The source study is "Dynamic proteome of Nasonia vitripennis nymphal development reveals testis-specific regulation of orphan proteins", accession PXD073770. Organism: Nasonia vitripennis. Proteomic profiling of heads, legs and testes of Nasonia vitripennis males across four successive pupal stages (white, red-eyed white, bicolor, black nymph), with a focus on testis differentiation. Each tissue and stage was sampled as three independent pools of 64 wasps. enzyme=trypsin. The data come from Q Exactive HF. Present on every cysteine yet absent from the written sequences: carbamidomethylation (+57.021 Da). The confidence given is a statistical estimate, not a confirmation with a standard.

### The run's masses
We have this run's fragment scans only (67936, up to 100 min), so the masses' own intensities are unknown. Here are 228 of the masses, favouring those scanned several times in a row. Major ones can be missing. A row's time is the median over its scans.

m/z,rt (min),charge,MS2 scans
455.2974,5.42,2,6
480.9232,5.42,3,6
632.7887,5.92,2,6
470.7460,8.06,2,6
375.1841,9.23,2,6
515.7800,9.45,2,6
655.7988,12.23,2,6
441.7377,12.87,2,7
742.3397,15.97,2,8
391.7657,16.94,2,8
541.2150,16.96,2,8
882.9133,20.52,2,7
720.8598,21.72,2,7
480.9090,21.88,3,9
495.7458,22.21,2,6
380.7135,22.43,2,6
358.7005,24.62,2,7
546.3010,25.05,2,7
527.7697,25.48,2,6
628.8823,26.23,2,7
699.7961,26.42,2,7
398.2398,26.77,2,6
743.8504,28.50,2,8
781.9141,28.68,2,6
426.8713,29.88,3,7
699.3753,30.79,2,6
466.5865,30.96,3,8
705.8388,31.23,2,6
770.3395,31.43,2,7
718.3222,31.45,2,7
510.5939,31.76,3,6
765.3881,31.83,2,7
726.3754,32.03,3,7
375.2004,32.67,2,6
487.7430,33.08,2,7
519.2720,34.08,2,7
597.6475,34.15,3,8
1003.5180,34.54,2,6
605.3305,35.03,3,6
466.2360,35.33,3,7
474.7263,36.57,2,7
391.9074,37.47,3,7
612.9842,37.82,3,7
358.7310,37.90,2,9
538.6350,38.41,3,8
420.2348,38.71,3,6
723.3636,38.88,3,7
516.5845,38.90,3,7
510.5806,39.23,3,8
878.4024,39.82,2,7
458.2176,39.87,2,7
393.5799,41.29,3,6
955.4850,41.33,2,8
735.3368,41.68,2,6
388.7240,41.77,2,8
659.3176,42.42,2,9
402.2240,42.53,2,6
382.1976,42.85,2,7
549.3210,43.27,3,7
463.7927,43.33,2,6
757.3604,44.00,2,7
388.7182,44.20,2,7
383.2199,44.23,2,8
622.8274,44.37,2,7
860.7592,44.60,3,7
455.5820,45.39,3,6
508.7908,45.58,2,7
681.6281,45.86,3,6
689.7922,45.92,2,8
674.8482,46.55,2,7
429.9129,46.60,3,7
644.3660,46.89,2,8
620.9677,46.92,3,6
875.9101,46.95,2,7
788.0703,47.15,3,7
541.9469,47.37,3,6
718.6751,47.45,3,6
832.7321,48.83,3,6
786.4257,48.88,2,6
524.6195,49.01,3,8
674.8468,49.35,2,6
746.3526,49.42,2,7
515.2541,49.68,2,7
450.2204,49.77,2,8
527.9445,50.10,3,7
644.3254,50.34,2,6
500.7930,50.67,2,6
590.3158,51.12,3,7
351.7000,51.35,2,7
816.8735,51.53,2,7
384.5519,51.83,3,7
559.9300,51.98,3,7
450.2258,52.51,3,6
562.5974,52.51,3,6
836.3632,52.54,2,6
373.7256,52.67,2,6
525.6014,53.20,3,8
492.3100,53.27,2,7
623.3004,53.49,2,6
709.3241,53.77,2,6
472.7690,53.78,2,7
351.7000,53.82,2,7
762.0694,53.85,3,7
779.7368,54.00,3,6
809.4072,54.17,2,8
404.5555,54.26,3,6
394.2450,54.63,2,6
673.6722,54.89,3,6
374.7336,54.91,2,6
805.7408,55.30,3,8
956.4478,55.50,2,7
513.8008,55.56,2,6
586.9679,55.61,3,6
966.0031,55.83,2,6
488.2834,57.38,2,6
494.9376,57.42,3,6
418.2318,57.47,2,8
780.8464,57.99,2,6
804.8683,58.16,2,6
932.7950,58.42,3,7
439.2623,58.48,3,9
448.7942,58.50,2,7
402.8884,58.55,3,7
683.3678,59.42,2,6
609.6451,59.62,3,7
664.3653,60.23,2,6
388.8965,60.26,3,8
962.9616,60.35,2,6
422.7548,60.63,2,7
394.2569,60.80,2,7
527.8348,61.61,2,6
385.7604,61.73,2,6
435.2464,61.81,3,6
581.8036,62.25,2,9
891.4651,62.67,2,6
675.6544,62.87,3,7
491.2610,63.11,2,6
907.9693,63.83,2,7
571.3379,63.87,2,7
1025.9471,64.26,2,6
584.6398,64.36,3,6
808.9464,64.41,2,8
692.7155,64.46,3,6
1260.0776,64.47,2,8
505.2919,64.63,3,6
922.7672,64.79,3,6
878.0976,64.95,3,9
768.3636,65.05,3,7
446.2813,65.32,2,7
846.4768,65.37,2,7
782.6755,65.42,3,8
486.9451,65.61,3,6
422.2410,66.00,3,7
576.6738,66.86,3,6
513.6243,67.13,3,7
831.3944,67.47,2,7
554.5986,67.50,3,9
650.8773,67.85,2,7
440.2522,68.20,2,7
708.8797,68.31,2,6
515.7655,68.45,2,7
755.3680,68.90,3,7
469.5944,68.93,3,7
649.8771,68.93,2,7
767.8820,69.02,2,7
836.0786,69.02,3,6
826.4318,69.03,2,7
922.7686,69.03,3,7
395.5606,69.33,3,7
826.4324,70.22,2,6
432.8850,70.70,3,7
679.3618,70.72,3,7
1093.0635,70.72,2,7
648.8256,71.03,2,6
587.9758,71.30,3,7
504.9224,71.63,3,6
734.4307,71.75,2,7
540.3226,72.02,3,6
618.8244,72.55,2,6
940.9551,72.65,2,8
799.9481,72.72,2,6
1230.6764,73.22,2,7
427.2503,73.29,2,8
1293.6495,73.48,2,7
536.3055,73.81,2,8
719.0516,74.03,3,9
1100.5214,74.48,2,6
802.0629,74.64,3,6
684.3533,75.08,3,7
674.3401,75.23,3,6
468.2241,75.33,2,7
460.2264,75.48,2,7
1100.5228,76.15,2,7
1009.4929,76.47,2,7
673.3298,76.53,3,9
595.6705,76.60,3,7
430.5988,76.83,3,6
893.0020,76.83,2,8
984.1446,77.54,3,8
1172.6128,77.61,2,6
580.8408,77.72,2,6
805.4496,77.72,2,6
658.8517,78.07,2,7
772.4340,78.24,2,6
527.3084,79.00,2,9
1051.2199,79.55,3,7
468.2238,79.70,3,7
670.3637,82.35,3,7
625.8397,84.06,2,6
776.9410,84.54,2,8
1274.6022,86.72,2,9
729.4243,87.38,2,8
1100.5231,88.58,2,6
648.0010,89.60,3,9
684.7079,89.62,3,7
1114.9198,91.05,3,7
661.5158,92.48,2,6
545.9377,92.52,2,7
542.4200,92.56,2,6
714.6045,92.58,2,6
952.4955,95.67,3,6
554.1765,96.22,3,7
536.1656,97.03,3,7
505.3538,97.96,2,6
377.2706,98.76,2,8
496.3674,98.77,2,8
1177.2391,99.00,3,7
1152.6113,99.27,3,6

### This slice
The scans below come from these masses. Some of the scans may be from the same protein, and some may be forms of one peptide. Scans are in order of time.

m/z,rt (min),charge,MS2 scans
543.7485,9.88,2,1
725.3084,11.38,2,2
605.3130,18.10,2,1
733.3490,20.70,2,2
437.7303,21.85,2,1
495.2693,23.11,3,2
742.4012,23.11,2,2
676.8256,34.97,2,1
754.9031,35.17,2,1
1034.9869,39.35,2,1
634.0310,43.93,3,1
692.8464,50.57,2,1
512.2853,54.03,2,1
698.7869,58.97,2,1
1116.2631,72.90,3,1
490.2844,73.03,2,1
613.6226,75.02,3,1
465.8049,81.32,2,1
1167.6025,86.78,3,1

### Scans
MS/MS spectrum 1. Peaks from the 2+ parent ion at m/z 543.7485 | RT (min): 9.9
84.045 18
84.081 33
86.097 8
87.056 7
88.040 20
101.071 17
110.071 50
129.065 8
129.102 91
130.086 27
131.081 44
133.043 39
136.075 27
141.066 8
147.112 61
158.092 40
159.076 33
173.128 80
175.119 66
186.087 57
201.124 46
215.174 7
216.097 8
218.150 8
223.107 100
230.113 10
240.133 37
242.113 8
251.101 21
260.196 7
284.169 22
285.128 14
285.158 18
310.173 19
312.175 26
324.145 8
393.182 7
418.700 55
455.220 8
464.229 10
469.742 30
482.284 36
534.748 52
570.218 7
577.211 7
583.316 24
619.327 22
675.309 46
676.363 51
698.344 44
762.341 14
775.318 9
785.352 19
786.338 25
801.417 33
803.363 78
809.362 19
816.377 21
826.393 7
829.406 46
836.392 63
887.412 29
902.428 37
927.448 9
Match: SYCGHGIHR (prob. 99%)
From: Methionine aminopeptidase (100122741, A0A7M7LRJ1)
Annotation: 223.107 -> a2, 175.119 -> y1, 836.392 -> y7, 418.700 -> y7^2, 534.748 -> precursor-H2O^2, 676.363 -> y6, 110.071 -> immonium H, 158.092 -> y1-NH3, 133.043 -> immonium C(cam), 482.284 -> y4, 136.075 -> immonium Y, 312.175 -> y2, 251.101 -> b2, 310.173 -> y5^2, 775.318 -> b7, 86.097 -> immonium L/I

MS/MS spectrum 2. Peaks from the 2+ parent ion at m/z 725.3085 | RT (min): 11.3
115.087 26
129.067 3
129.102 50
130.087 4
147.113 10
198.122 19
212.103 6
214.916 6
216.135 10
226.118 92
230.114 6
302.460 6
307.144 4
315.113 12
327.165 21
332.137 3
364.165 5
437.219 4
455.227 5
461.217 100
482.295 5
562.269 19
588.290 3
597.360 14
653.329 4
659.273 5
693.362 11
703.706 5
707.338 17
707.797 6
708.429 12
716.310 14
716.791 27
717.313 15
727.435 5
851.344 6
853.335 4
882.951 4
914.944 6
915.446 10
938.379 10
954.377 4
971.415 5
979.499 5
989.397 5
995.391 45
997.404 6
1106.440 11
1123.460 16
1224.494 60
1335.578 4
Match: PQTQGSCETPGCK (prob. 99%)
From: Methionine aminopeptidase (100122741, A0A7M7LRJ1)
Annotation: 461.217 -> y4, 226.118 -> b2, 1224.494 -> y11, 129.102 -> y1-H2O, 995.391 -> y9, 716.791 -> precursor-NH3^2, 327.165 -> b3, 198.122 -> a2, 562.269 -> y5, 1123.460 -> y10, 716.310 -> precursor-H2O^2, 315.113 -> internal PGC, 1106.440 -> y10-NH3, 938.379 -> y8, 147.113 -> y1, 212.103 -> internal QT-H2O, 851.344 -> y7, 230.114 -> internal QT, 989.397 -> b9, 364.165 -> y3, 455.227 -> b4, 307.144 -> y2, 130.087 -> y1-NH3, 437.219 -> b4-H2O

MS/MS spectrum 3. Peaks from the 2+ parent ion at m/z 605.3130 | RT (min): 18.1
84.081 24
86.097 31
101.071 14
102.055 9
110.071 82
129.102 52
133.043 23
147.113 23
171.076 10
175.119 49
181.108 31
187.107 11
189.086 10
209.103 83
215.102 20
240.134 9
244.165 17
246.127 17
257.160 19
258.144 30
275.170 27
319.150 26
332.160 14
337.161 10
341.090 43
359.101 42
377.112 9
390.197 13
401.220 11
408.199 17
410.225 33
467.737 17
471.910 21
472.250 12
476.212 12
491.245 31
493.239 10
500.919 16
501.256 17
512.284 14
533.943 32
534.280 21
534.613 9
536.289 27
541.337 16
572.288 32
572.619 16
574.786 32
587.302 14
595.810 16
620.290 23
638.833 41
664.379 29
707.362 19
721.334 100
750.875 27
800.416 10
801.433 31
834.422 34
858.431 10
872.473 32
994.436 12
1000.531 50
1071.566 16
Match: HAQAHGFSVVR with an M+1 precursor (prob. 90%)
From: Methionine aminopeptidase (100122741, A0A7M7LRJ1)
Annotation: 209.103 -> b2, 110.071 -> immonium H, 1000.531 -> y9, 175.119 -> y1, 872.473 -> y8, 801.433 -> y7, 181.108 -> a2, 664.379 -> y6, 536.289 -> y10^2, 319.150 -> b3-H2O, 257.160 -> y2-NH3, 408.199 -> b4, 1071.566 -> y10, 595.810 -> precursor-H2O^2, 101.071 -> immonium Q, 401.220 -> y7^2, 337.161 -> b3

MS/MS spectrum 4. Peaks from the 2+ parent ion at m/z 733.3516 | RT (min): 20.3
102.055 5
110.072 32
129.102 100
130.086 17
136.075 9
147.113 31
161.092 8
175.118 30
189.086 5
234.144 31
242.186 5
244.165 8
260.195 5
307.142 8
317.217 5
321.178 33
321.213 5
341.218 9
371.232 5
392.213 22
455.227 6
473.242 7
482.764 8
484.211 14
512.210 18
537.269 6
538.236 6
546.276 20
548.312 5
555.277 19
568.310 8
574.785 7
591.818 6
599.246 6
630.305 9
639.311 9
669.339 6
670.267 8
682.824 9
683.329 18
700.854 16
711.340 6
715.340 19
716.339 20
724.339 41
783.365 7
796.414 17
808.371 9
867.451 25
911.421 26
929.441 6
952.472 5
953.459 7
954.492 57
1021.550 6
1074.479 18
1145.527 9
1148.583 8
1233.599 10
Match: TSEGHSALQYASSK (prob. 99%)
From: 26S proteasome non-ATPase regulatory subunit 10 (100123841, A0A7M7GCR7)
Annotation: 129.102 -> y1-H2O, 954.492 -> y9, 724.339 -> precursor-H2O^2, 321.178 -> y3, 110.072 -> immonium H, 147.113 -> y1, 234.144 -> y2, 911.421 -> b9, 867.451 -> y8, 392.213 -> y4, 546.276 -> y10^2, 555.277 -> y5, 512.210 -> b5, 683.329 -> y6, 1074.479 -> b10, 796.414 -> y7, 130.086 -> y1-NH3, 484.211 -> a5, 136.075 -> immonium Y, 630.305 -> y12-H2O^2, 682.824 -> y13^2, 639.311 -> y12^2, 1145.527 -> b11, 1148.583 -> y11, 670.267 -> b7, 161.092 -> a2, 783.365 -> b8, 574.785 -> y11^2, 599.246 -> b6, 537.269 -> y5-H2O, 102.055 -> immonium E, 189.086 -> b2

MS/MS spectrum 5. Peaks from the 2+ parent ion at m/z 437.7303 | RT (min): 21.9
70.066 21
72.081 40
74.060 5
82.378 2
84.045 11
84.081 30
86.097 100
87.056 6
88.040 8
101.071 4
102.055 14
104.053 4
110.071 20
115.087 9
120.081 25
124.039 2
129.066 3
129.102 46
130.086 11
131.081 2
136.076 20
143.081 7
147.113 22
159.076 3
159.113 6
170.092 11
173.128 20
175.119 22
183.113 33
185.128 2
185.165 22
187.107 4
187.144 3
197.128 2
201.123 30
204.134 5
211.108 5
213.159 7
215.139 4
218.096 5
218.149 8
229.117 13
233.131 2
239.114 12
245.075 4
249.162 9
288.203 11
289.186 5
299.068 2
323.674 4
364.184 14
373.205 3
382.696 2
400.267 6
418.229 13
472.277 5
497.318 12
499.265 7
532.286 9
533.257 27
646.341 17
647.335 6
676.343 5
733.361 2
Match: EVLDEAAK (prob. 99%)
From: Methionine aminopeptidase (100122741, A0A7M7LRJ1)
Annotation: 86.097 -> immonium L/I, 129.102 -> y1-H2O, 72.081 -> immonium V, 201.123 -> a2, 84.081 -> immonium K-NH3, 533.257 -> y5, 147.113 -> y1, 646.341 -> y6, 102.055 -> a1, 418.229 -> y4, 229.117 -> b2, 84.045 -> immonium E-H2O, 130.086 -> y1-NH3, 218.149 -> y2, 88.040 -> immonium D, 211.108 -> b2-H2O, 289.186 -> y3, 323.674 -> y6^2, 373.205 -> y7^2

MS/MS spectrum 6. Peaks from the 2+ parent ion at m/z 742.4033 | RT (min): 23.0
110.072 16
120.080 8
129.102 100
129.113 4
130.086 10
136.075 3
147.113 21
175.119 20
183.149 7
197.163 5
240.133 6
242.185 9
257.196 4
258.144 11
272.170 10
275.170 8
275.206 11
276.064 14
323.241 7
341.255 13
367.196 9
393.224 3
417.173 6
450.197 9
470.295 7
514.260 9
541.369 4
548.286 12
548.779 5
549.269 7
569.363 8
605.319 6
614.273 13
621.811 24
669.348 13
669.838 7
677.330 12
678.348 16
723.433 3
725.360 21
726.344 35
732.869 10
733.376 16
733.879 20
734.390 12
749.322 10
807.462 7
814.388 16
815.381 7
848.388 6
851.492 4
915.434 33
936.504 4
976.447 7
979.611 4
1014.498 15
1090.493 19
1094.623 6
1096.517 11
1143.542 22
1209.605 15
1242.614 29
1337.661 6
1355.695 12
Match: KLVEVTHECLQK (prob. 99%)
From: Methionine aminopeptidase (100122741, A0A7M7LRJ1)
Annotation: 129.102 -> y1-H2O, 915.434 -> y7, 1242.614 -> y10, 621.811 -> y10^2, 1143.542 -> y9, 147.113 -> y1, 733.879 -> precursor-NH3^2, 110.072 -> immonium H, 814.388 -> y6, 678.348 -> y11^2, 1014.498 -> y8, 669.348 -> b11^2, 341.255 -> b3, 548.286 -> y4, 677.330 -> y5, 1355.695 -> y11, 258.144 -> y2-NH3, 130.086 -> y1-NH3, 242.185 -> b2, 569.363 -> b5, 275.170 -> y2, 807.462 -> b7, 669.838 -> y11-NH3^2, 470.295 -> b4, 323.241 -> b3-H2O, 1337.661 -> b11, 605.319 -> b10^2, 548.779 -> b9^2, 936.504 -> b8, 541.369 -> a5

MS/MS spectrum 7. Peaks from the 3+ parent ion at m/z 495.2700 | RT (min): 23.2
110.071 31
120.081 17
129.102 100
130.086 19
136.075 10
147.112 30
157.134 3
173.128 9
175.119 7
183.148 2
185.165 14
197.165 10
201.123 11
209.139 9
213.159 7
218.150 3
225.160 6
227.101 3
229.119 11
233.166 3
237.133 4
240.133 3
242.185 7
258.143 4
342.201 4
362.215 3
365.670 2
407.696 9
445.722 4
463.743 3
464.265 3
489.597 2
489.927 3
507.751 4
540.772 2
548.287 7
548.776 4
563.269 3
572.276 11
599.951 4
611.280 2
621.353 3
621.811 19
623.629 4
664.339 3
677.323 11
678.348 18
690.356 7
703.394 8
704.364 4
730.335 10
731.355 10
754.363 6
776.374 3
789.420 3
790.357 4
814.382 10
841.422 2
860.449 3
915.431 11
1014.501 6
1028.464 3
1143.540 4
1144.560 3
The same neutral mass as scan 6, at another charge and at about the same time. Recurring here: that scan's y4, y5, y6, y7, y8, y9, y10^2 and y11^2.
Match: KLVEVTHECLQK (prob. 99%)
From: Methionine aminopeptidase (100122741, A0A7M7LRJ1)
Annotation: 129.102 -> y1-H2O, 110.071 -> immonium H, 147.112 -> y1, 621.811 -> y10^2, 130.086 -> y1-NH3, 678.348 -> y11^2, 572.276 -> y9^2, 677.323 -> y5, 915.431 -> y7, 814.382 -> y6, 407.696 -> y6^2, 548.287 -> y4, 242.185 -> b2, 1014.501 -> y8, 225.160 -> b2-NH3, 258.143 -> y2-NH3, 548.776 -> b9^2, 507.751 -> y8^2, 342.201 -> internal LVE, 1143.540 -> y9, 563.269 -> y9-H2O^2, 489.927 -> precursor-NH3^3+i, 489.597 -> precursor-NH3^3

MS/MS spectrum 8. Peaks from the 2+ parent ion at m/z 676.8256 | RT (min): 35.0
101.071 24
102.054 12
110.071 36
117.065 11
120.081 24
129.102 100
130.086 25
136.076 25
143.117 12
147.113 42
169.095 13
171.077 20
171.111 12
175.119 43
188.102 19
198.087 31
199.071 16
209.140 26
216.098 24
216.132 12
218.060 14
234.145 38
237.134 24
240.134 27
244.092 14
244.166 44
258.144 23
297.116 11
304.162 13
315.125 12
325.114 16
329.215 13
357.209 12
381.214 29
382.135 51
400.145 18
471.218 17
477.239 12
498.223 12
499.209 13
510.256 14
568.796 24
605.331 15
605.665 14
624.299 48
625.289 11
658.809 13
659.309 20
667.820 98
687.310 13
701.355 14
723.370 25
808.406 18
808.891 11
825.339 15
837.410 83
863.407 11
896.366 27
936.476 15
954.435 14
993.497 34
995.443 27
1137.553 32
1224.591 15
Match: QSGSGVNVNEFSK (prob. 99%)
From: Tr-type G domain-containing protein (A0A7M7Q893)
Annotation: 129.102 -> y1-H2O, 667.820 -> precursor-H2O^2, 837.410 -> y7, 624.299 -> y5, 147.113 -> y1, 234.145 -> y2, 993.497 -> y9, 1137.553 -> y11, 198.087 -> b2-H2O, 381.214 -> y3, 723.370 -> y6, 130.086 -> y1-NH3, 120.081 -> immonium F, 216.098 -> b2, 101.071 -> a1, 188.102 -> a2, 400.145 -> b5-NH3, 199.071 -> b2-NH3, 1224.591 -> y12, 936.476 -> y8, 510.256 -> y4, 244.092 -> internal NE, 954.435 -> b10-H2O, 499.209 -> b6-NH3, 102.054 -> immonium E, 216.132 -> y2-H2O

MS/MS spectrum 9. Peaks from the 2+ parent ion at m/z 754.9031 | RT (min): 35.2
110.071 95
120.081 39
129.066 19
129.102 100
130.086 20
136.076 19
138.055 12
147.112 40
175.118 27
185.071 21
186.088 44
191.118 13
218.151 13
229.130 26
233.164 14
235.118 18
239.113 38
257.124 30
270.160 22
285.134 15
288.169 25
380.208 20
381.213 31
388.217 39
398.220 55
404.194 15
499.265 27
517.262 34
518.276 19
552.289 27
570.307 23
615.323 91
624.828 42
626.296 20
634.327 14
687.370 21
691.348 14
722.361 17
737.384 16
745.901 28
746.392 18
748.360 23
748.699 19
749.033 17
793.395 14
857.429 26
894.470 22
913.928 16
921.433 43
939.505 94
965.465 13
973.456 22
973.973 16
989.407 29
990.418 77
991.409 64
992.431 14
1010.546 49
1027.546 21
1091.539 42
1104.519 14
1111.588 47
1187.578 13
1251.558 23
Match: LFHTAPNIPHYAK (prob. 99%)
From: Methionine aminopeptidase (100122741, A0A7M7LRJ1)
Annotation: 129.102 -> y1-H2O, 110.071 -> immonium H, 939.505 -> y8, 615.323 -> y5, 398.220 -> b3, 1010.546 -> y9, 1111.588 -> y10, 624.828 -> y11^2, 147.112 -> y1, 120.081 -> immonium F, 239.113 -> internal HT, 381.213 -> y3, 745.901 -> precursor-H2O^2, 552.289 -> b5-H2O, 499.265 -> b4, 570.307 -> b5, 894.470 -> b8, 130.086 -> y1-NH3, 380.208 -> b3-H2O, 136.076 -> immonium Y, 518.276 -> y4, 235.118 -> internal PH, 746.392 -> precursor-NH3^2, 722.361 -> internal PNIPHY, 285.134 -> internal FH, 233.164 -> a2, 218.151 -> y2
Likely interfering peptide: GAGACGLSM[+15.9949]AVEGPSK/2 at m/z 754.35, with 129.066 -> b2, 186.088 -> b3, 257.124 -> b4, 388.217 -> y4, 517.262 -> y5, 687.370 -> y7, 921.433 -> y9, 1091.539 -> y11

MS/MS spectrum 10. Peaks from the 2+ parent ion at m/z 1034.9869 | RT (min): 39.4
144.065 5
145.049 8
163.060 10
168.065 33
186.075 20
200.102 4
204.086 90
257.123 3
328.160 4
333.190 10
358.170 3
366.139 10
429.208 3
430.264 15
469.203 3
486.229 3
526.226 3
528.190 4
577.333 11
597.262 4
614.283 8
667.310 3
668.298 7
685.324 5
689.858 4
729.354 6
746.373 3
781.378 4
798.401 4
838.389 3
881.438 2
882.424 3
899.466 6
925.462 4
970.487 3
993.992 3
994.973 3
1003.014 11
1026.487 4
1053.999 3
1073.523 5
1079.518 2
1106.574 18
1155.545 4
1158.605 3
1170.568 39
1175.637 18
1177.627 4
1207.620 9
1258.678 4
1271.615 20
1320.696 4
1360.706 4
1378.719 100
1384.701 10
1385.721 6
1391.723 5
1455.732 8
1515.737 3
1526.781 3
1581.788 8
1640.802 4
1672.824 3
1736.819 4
Match: LAN[+892.3172]NSVFPVSK with an M+1 precursor (prob. 90%)
From: Vitellogenin receptor (A0A7M7IWQ8)
Annotation: 1378.719 -> Y1, 204.086 -> HexNAc oxonium, 168.065 -> HexNAc-2H2O oxonium, 186.075 -> HexNAc-H2O oxonium, 1175.637 -> Y0, 430.264 -> y4, 577.333 -> y5, 366.139 -> HexHexNAc oxonium, 1581.788 -> Y2, 729.354 -> b7-NH3, 144.065 -> HexNAc fragment oxonium, 689.858 -> Y1^2, 925.462 -> b9-NH3, 528.190 -> Hex2HexNAc oxonium, 746.373 -> b7

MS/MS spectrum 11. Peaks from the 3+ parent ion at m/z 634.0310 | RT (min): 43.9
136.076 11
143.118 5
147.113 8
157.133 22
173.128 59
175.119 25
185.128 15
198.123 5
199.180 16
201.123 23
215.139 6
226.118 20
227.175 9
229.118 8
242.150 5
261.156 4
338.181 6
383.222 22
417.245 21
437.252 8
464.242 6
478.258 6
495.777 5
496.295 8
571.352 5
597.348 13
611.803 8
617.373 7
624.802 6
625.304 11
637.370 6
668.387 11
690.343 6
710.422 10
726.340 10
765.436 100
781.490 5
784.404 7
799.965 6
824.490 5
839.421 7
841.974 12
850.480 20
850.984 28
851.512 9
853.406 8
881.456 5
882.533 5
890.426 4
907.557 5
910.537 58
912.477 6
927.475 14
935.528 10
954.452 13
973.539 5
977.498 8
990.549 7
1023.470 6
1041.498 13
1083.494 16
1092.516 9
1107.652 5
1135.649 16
Match: SITIRPLEPQPATHLAR (prob. 99%)
From: Tr-type G domain-containing protein (A0A7M7Q893)
Annotation: 765.436 -> y7, 173.128 -> a2, 910.537 -> b8, 850.984 -> y15^2+i, 175.119 -> y1, 201.123 -> b2, 157.133 -> internal LA-CO, 383.222 -> y7^2, 226.118 -> internal PQ, 850.480 -> y15^2, 1135.649 -> b10, 185.128 -> internal LA, 597.348 -> y5, 841.974 -> y15-NH3^2, 668.387 -> y6, 496.295 -> y4, 990.549 -> y9, 799.965 -> y14^2, 215.139 -> internal IT, 198.123 -> internal PQ-CO, 1107.652 -> a10, 571.352 -> b5, 495.777 -> y9^2, 781.490 -> b7

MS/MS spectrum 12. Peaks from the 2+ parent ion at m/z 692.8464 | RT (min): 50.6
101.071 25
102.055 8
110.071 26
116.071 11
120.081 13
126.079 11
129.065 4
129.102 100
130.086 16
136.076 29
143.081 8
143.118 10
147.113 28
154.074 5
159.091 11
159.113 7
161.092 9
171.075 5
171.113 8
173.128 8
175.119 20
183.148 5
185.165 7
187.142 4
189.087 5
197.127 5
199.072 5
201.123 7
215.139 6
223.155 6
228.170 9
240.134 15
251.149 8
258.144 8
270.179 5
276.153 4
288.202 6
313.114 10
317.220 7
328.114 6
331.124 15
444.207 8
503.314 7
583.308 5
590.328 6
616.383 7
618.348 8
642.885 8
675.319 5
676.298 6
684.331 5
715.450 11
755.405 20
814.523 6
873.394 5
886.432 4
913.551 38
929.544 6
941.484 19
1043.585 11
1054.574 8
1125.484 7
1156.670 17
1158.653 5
Match: DSQLWHDSVGIK (prob. 99%)
From: Vitellogenin receptor (A0A7M7IWQ8)
Annotation: 129.102 -> y1-H2O, 147.113 -> y1, 110.071 -> immonium H, 101.071 -> immonium Q, 755.405 -> y7, 941.484 -> y8, 130.086 -> y1-NH3, 331.124 -> b3, 159.091 -> immonium W, 313.114 -> b3-H2O, 444.207 -> b4, 618.348 -> y6, 1054.574 -> y9, 317.220 -> y3, 503.314 -> y5, 1125.484 -> b10, 583.308 -> y10-NH3^2, 684.331 -> precursor-NH3^2, 270.179 -> internal VGI
Likely interfering peptide: VKLNDVVIVSAAR/2 at m/z 692.42, with 175.119 -> y1, 228.170 -> b2, 715.450 -> y7, 929.544 -> y9, 1043.585 -> y10, 1156.670 -> y11

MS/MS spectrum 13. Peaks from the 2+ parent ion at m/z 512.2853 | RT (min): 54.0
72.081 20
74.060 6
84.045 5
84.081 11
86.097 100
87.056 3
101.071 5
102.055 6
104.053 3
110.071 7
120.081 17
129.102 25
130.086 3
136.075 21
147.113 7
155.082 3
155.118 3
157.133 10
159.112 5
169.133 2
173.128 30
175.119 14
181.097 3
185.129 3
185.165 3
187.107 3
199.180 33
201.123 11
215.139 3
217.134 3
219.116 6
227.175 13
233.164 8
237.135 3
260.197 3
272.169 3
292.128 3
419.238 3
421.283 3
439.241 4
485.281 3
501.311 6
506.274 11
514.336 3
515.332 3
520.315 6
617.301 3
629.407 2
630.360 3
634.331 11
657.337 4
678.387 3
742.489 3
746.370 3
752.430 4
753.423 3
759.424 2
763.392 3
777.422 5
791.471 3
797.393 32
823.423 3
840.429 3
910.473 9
Match: ILYQSPFR (prob. 99%)
From: Vitellogenin receptor (A0A7M7IWQ8)
Annotation: 86.097 -> immonium L/I, 199.180 -> a2, 797.393 -> y6, 136.075 -> immonium Y, 120.081 -> immonium F, 175.119 -> y1, 227.175 -> b2, 634.331 -> y5, 506.274 -> y4, 910.473 -> y7, 84.045 -> immonium Q-NH3, 101.071 -> immonium Q, 292.128 -> internal YQ, 419.238 -> y3, 617.301 -> y5-NH3

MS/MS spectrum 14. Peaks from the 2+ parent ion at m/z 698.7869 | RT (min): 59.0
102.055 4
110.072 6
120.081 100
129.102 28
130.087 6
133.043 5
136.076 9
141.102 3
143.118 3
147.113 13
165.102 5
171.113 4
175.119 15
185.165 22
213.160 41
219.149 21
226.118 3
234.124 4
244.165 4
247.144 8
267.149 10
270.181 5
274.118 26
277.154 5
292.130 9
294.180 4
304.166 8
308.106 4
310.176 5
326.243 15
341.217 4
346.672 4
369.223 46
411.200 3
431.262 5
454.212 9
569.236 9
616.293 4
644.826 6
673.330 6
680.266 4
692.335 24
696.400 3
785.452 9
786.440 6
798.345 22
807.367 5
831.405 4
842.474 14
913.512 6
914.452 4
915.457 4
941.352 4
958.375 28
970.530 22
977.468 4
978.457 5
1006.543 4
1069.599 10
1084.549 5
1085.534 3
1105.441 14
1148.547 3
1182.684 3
Match: GSFFCTQDCFK (prob. 99%)
From: Methionine aminopeptidase (100122741, A0A7M7LRJ1)
Annotation: 120.081 -> immonium F, 129.102 -> y1-H2O, 958.375 -> y7, 274.118 -> b3-H2O, 798.345 -> y6, 1105.441 -> y8, 147.113 -> y1, 569.236 -> y4, 454.212 -> y3, 292.130 -> b3, 130.087 -> y1-NH3, 133.043 -> immonium C(cam), 277.154 -> y2-NH3, 941.352 -> y7-NH3, 680.266 -> y5-NH3, 294.180 -> y2
Likely interfering peptide: IVIVGAGPSGIAAAAK/2 at m/z 697.92, with 213.160 -> b2, 326.243 -> b3, 431.262 -> y5, 785.452 -> y9, 842.474 -> y10, 913.512 -> y11, 970.530 -> y12, 1069.599 -> y13, 1182.684 -> y14

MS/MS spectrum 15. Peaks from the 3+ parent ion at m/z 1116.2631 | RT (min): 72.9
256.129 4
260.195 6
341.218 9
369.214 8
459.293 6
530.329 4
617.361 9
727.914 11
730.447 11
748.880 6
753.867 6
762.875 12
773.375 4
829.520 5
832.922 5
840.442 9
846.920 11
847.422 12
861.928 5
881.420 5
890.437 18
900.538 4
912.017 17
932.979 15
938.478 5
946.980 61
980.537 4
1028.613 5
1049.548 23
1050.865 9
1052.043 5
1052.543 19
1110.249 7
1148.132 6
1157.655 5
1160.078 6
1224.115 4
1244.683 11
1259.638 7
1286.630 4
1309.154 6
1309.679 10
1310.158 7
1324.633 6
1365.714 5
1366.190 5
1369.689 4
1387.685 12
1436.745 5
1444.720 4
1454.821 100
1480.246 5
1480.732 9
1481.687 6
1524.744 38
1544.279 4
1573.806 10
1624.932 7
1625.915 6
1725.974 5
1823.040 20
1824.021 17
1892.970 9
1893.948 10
Match: TVPESIGRPDYATHPTGIPLSEQAVLSAAQIK (prob. 99%)
From: Methionine aminopeptidase (100122741, A0A7M7LRJ1)
Annotation: 1454.821 -> y14, 946.980 -> b18^2, 1524.744 -> b14, 1049.548 -> y30^3, 1823.040 -> y18, 1052.543 -> b10, 890.437 -> b17^2, 912.017 -> y18^2, 1387.685 -> b13, 762.875 -> b14^2, 730.447 -> y7, 727.914 -> y14^2, 1244.683 -> y12, 1573.806 -> y30^2, 840.442 -> b8, 1892.970 -> b18, 617.361 -> y6, 369.214 -> internal PTGI, 1259.638 -> b24^2, 1624.932 -> y16, 1110.249 -> precursor-H2O^3, 1160.078 -> b22^2, 1148.132 -> y22^2, 260.195 -> y2, 459.293 -> y4, 1309.154 -> b25^2, 753.867 -> b14-H2O^2, 1157.655 -> y11, 1052.043 -> b20^2, 861.928 -> b16^2, 829.520 -> y8, 1365.714 -> b26^2, 1028.613 -> y10, 1725.974 -> y17, 881.420 -> b17-H2O^2, 1480.246 -> b29^2, 938.478 -> b18-NH3^2, 1444.720 -> b28^2, 1544.279 -> b30^2, 530.329 -> y5, 256.129 -> internal PTG, 1224.115 -> b23^2, 1369.689 -> b13-H2O, 900.538 -> y9, 980.537 -> y19^2, 1286.630 -> b12

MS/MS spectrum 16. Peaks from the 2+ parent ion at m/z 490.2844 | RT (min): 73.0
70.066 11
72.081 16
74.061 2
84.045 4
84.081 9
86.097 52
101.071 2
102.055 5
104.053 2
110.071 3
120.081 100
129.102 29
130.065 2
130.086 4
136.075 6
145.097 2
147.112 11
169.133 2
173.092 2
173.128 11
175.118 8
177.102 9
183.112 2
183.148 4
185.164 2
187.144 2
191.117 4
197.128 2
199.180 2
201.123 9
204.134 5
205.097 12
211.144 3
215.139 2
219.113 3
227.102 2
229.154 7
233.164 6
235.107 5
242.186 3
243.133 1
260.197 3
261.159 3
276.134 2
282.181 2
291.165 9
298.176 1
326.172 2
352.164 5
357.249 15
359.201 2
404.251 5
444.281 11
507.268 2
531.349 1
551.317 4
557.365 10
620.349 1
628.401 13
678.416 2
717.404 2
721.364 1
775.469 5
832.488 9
Match: FGFAISPLK (prob. 99%)
From: Vitellogenin receptor (A0A7M7IWQ8)
Annotation: 120.081 -> immonium F, 86.097 -> immonium L/I, 129.102 -> y1-H2O, 357.249 -> y3, 628.401 -> y6, 205.097 -> b2, 70.066 -> immonium P, 444.281 -> y4, 173.128 -> internal IS-CO, 147.112 -> y1, 557.365 -> y5, 201.123 -> internal IS, 177.102 -> a2, 84.081 -> immonium K-NH3, 832.488 -> y8, 775.469 -> y7, 352.164 -> b3, 130.086 -> y1-NH3, 191.117 -> internal FA-CO, 183.148 -> internal PL-CO, 242.186 -> y2-H2O, 211.144 -> internal PL, 260.197 -> y2, 219.113 -> internal FA, 276.134 -> internal GFA, 183.112 -> internal IS-H2O, 298.176 -> internal ISP

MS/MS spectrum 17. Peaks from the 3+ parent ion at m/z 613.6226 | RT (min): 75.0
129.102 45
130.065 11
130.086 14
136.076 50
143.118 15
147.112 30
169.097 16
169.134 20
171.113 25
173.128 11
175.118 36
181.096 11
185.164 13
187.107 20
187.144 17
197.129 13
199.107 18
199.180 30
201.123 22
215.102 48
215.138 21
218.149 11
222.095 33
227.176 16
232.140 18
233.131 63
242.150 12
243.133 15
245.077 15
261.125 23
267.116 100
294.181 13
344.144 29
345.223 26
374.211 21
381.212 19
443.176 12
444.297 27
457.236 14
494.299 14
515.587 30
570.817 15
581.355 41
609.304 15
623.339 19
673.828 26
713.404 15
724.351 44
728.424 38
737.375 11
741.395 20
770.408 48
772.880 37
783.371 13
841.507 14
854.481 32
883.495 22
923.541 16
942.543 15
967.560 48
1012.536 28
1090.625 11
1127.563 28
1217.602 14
Match: MYPTEDCTLFHVLGR (prob. 99%)
From: Tr-type G domain-containing protein (A0A7M7Q893)
Annotation: 267.116 -> a2, 136.076 -> immonium Y, 724.351 -> y12^2, 581.355 -> y5, 728.424 -> y6, 772.880 -> y13^2, 175.118 -> y1, 515.587 -> y13^3, 444.297 -> y4, 345.223 -> y3, 673.828 -> y11^2, 232.140 -> y2, 609.304 -> y10^2, 942.543 -> y8, 841.507 -> y7, 1217.602 -> y10, 443.176 -> internal PTED
Likely interfering peptide: VDELFEIYAK/2 at m/z 613.82, with 147.112 -> y1, 215.102 -> b2, 218.149 -> y2, 344.144 -> b3, 381.212 -> y3, 494.299 -> y4, 623.339 -> y5, 770.408 -> y6, 883.495 -> y7, 1012.536 -> y8, 1127.563 -> y9

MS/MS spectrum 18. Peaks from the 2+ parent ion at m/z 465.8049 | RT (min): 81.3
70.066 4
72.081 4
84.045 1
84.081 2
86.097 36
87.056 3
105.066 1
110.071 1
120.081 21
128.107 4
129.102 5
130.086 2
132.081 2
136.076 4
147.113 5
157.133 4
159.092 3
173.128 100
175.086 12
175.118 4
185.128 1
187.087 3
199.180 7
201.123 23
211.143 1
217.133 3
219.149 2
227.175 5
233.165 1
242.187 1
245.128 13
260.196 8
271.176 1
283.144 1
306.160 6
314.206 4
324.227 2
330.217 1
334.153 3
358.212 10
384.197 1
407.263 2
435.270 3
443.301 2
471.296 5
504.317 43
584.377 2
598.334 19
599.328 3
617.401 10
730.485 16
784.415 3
Match: SIILPFIK (prob. 99%)
From: Venom acid phosphatase Acph-1 (A0A7M7QRZ9)
Annotation: 173.128 -> a2, 504.317 -> y4, 86.097 -> immonium L/I, 201.123 -> b2, 120.081 -> immonium F, 730.485 -> y6, 245.128 -> internal PF, 358.212 -> internal LPF, 617.401 -> y5, 260.196 -> y2, 199.180 -> internal II-CO, 147.113 -> y1, 471.296 -> internal ILPF, 227.175 -> internal II, 129.102 -> y1-H2O, 70.066 -> immonium P, 314.206 -> b3, 217.133 -> internal PF-CO, 84.081 -> immonium K-NH3, 130.086 -> y1-NH3, 407.263 -> y3, 324.227 -> internal ILP, 242.187 -> y2-H2O, 211.143 -> internal LP

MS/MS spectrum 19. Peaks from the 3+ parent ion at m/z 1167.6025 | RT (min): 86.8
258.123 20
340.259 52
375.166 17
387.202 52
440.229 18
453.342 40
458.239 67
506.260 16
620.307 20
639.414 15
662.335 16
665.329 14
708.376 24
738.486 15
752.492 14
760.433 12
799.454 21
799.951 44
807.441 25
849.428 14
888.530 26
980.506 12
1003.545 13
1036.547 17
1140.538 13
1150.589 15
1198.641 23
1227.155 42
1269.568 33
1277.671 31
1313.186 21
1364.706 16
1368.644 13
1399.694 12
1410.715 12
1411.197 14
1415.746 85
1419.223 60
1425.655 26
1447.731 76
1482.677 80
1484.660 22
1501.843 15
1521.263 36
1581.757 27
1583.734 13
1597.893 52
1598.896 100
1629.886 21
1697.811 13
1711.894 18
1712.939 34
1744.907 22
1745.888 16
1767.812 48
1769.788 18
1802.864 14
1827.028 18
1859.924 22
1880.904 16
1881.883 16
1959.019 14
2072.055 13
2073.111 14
Match: SIWAFGPDATGPNILVDDTLPSEVDKSLLNSAR with an M+2 precursor (prob. 99%)
From: Tr-type G domain-containing protein (A0A7M7Q893)
Annotation: 1415.746 -> y13, 1447.731 -> y28^2, 458.239 -> b4, 1419.223 -> y27^2, 387.202 -> b3, 1227.155 -> y23^2, 1521.263 -> y29^2, 1277.671 -> y24^2, 888.530 -> y8, 708.376 -> y13^2, 1198.641 -> y22^2, 1859.924 -> y17, 1744.907 -> y16, 1629.886 -> y15, 1313.186 -> y25^2, 258.123 -> internal WA, 440.229 -> b4-H2O, 1036.547 -> y19^2, 662.335 -> b6, 1959.019 -> y18, 2072.055 -> y19, 1003.545 -> y9, 1410.715 -> y27-NH3^2, 760.433 -> y7

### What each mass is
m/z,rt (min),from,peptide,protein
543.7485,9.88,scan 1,SYCGHGIHR,Methionine aminopeptidase (A0A7M7LRJ1)
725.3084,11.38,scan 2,PQTQGSCETPGCK,Methionine aminopeptidase (A0A7M7LRJ1)
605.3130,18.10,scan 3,HAQAHGFSVVR with an M+1 precursor,Methionine aminopeptidase (A0A7M7LRJ1)
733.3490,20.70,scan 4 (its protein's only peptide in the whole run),TSEGHSALQYASSK,26S proteasome non-ATPase regulatory subunit 10 (A0A7M7GCR7) (rests on one peptide)
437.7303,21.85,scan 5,EVLDEAAK,Methionine aminopeptidase (A0A7M7LRJ1)
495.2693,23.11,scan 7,KLVEVTHECLQK,Methionine aminopeptidase (A0A7M7LRJ1)
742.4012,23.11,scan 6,KLVEVTHECLQK,Methionine aminopeptidase (A0A7M7LRJ1)
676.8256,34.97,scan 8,QSGSGVNVNEFSK,Tr-type G domain-containing protein (A0A7M7Q893)
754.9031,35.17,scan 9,LFHTAPNIPHYAK,Methionine aminopeptidase (A0A7M7LRJ1)
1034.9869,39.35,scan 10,LAN[+892.3172]NSVFPVSK with an M+1 precursor,Vitellogenin receptor (A0A7M7IWQ8)
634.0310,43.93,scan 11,SITIRPLEPQPATHLAR,Tr-type G domain-containing protein (A0A7M7Q893)
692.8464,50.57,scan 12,DSQLWHDSVGIK,Vitellogenin receptor (A0A7M7IWQ8)
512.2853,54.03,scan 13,ILYQSPFR,Vitellogenin receptor (A0A7M7IWQ8)
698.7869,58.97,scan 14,GSFFCTQDCFK,Methionine aminopeptidase (A0A7M7LRJ1)
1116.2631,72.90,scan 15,TVPESIGRPDYATHPTGIPLSEQAVLSAAQIK,Methionine aminopeptidase (A0A7M7LRJ1)
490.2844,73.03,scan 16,FGFAISPLK,Vitellogenin receptor (A0A7M7IWQ8)
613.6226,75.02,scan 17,MYPTEDCTLFHVLGR,Tr-type G domain-containing protein (A0A7M7Q893)
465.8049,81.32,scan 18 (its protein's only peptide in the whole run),SIILPFIK,Venom acid phosphatase Acph-1 (A0A7M7QRZ9) (rests on one peptide)
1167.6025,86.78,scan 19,SIWAFGPDATGPNILVDDTLPSEVDKSLLNSAR with an M+2 precursor,Tr-type G domain-containing protein (A0A7M7Q893)

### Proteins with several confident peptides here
- Scans 1, 2, 3, 5, 6, 7, 9, 14 and 15: 8 peptides of Methionine aminopeptidase (100122741, A0A7M7LRJ1). These scans cover residues 2-14, 31-41, 87-118, 137-144, 236-247 and 268-300 of its 376 residues.
- Scans 8, 11, 17 and 19: 4 peptides of Tr-type G domain-containing protein (A0A7M7Q893). These scans cover residues 337-349, 489-503, 739-771 and 923-939 of its 980 residues.
- Scans 10, 12, 13 and 16: 4 peptides of Vitellogenin receptor (A0A7M7IWQ8). These scans cover residues 254-262, 439-449, 463-470 and 724-735 of its 797 residues.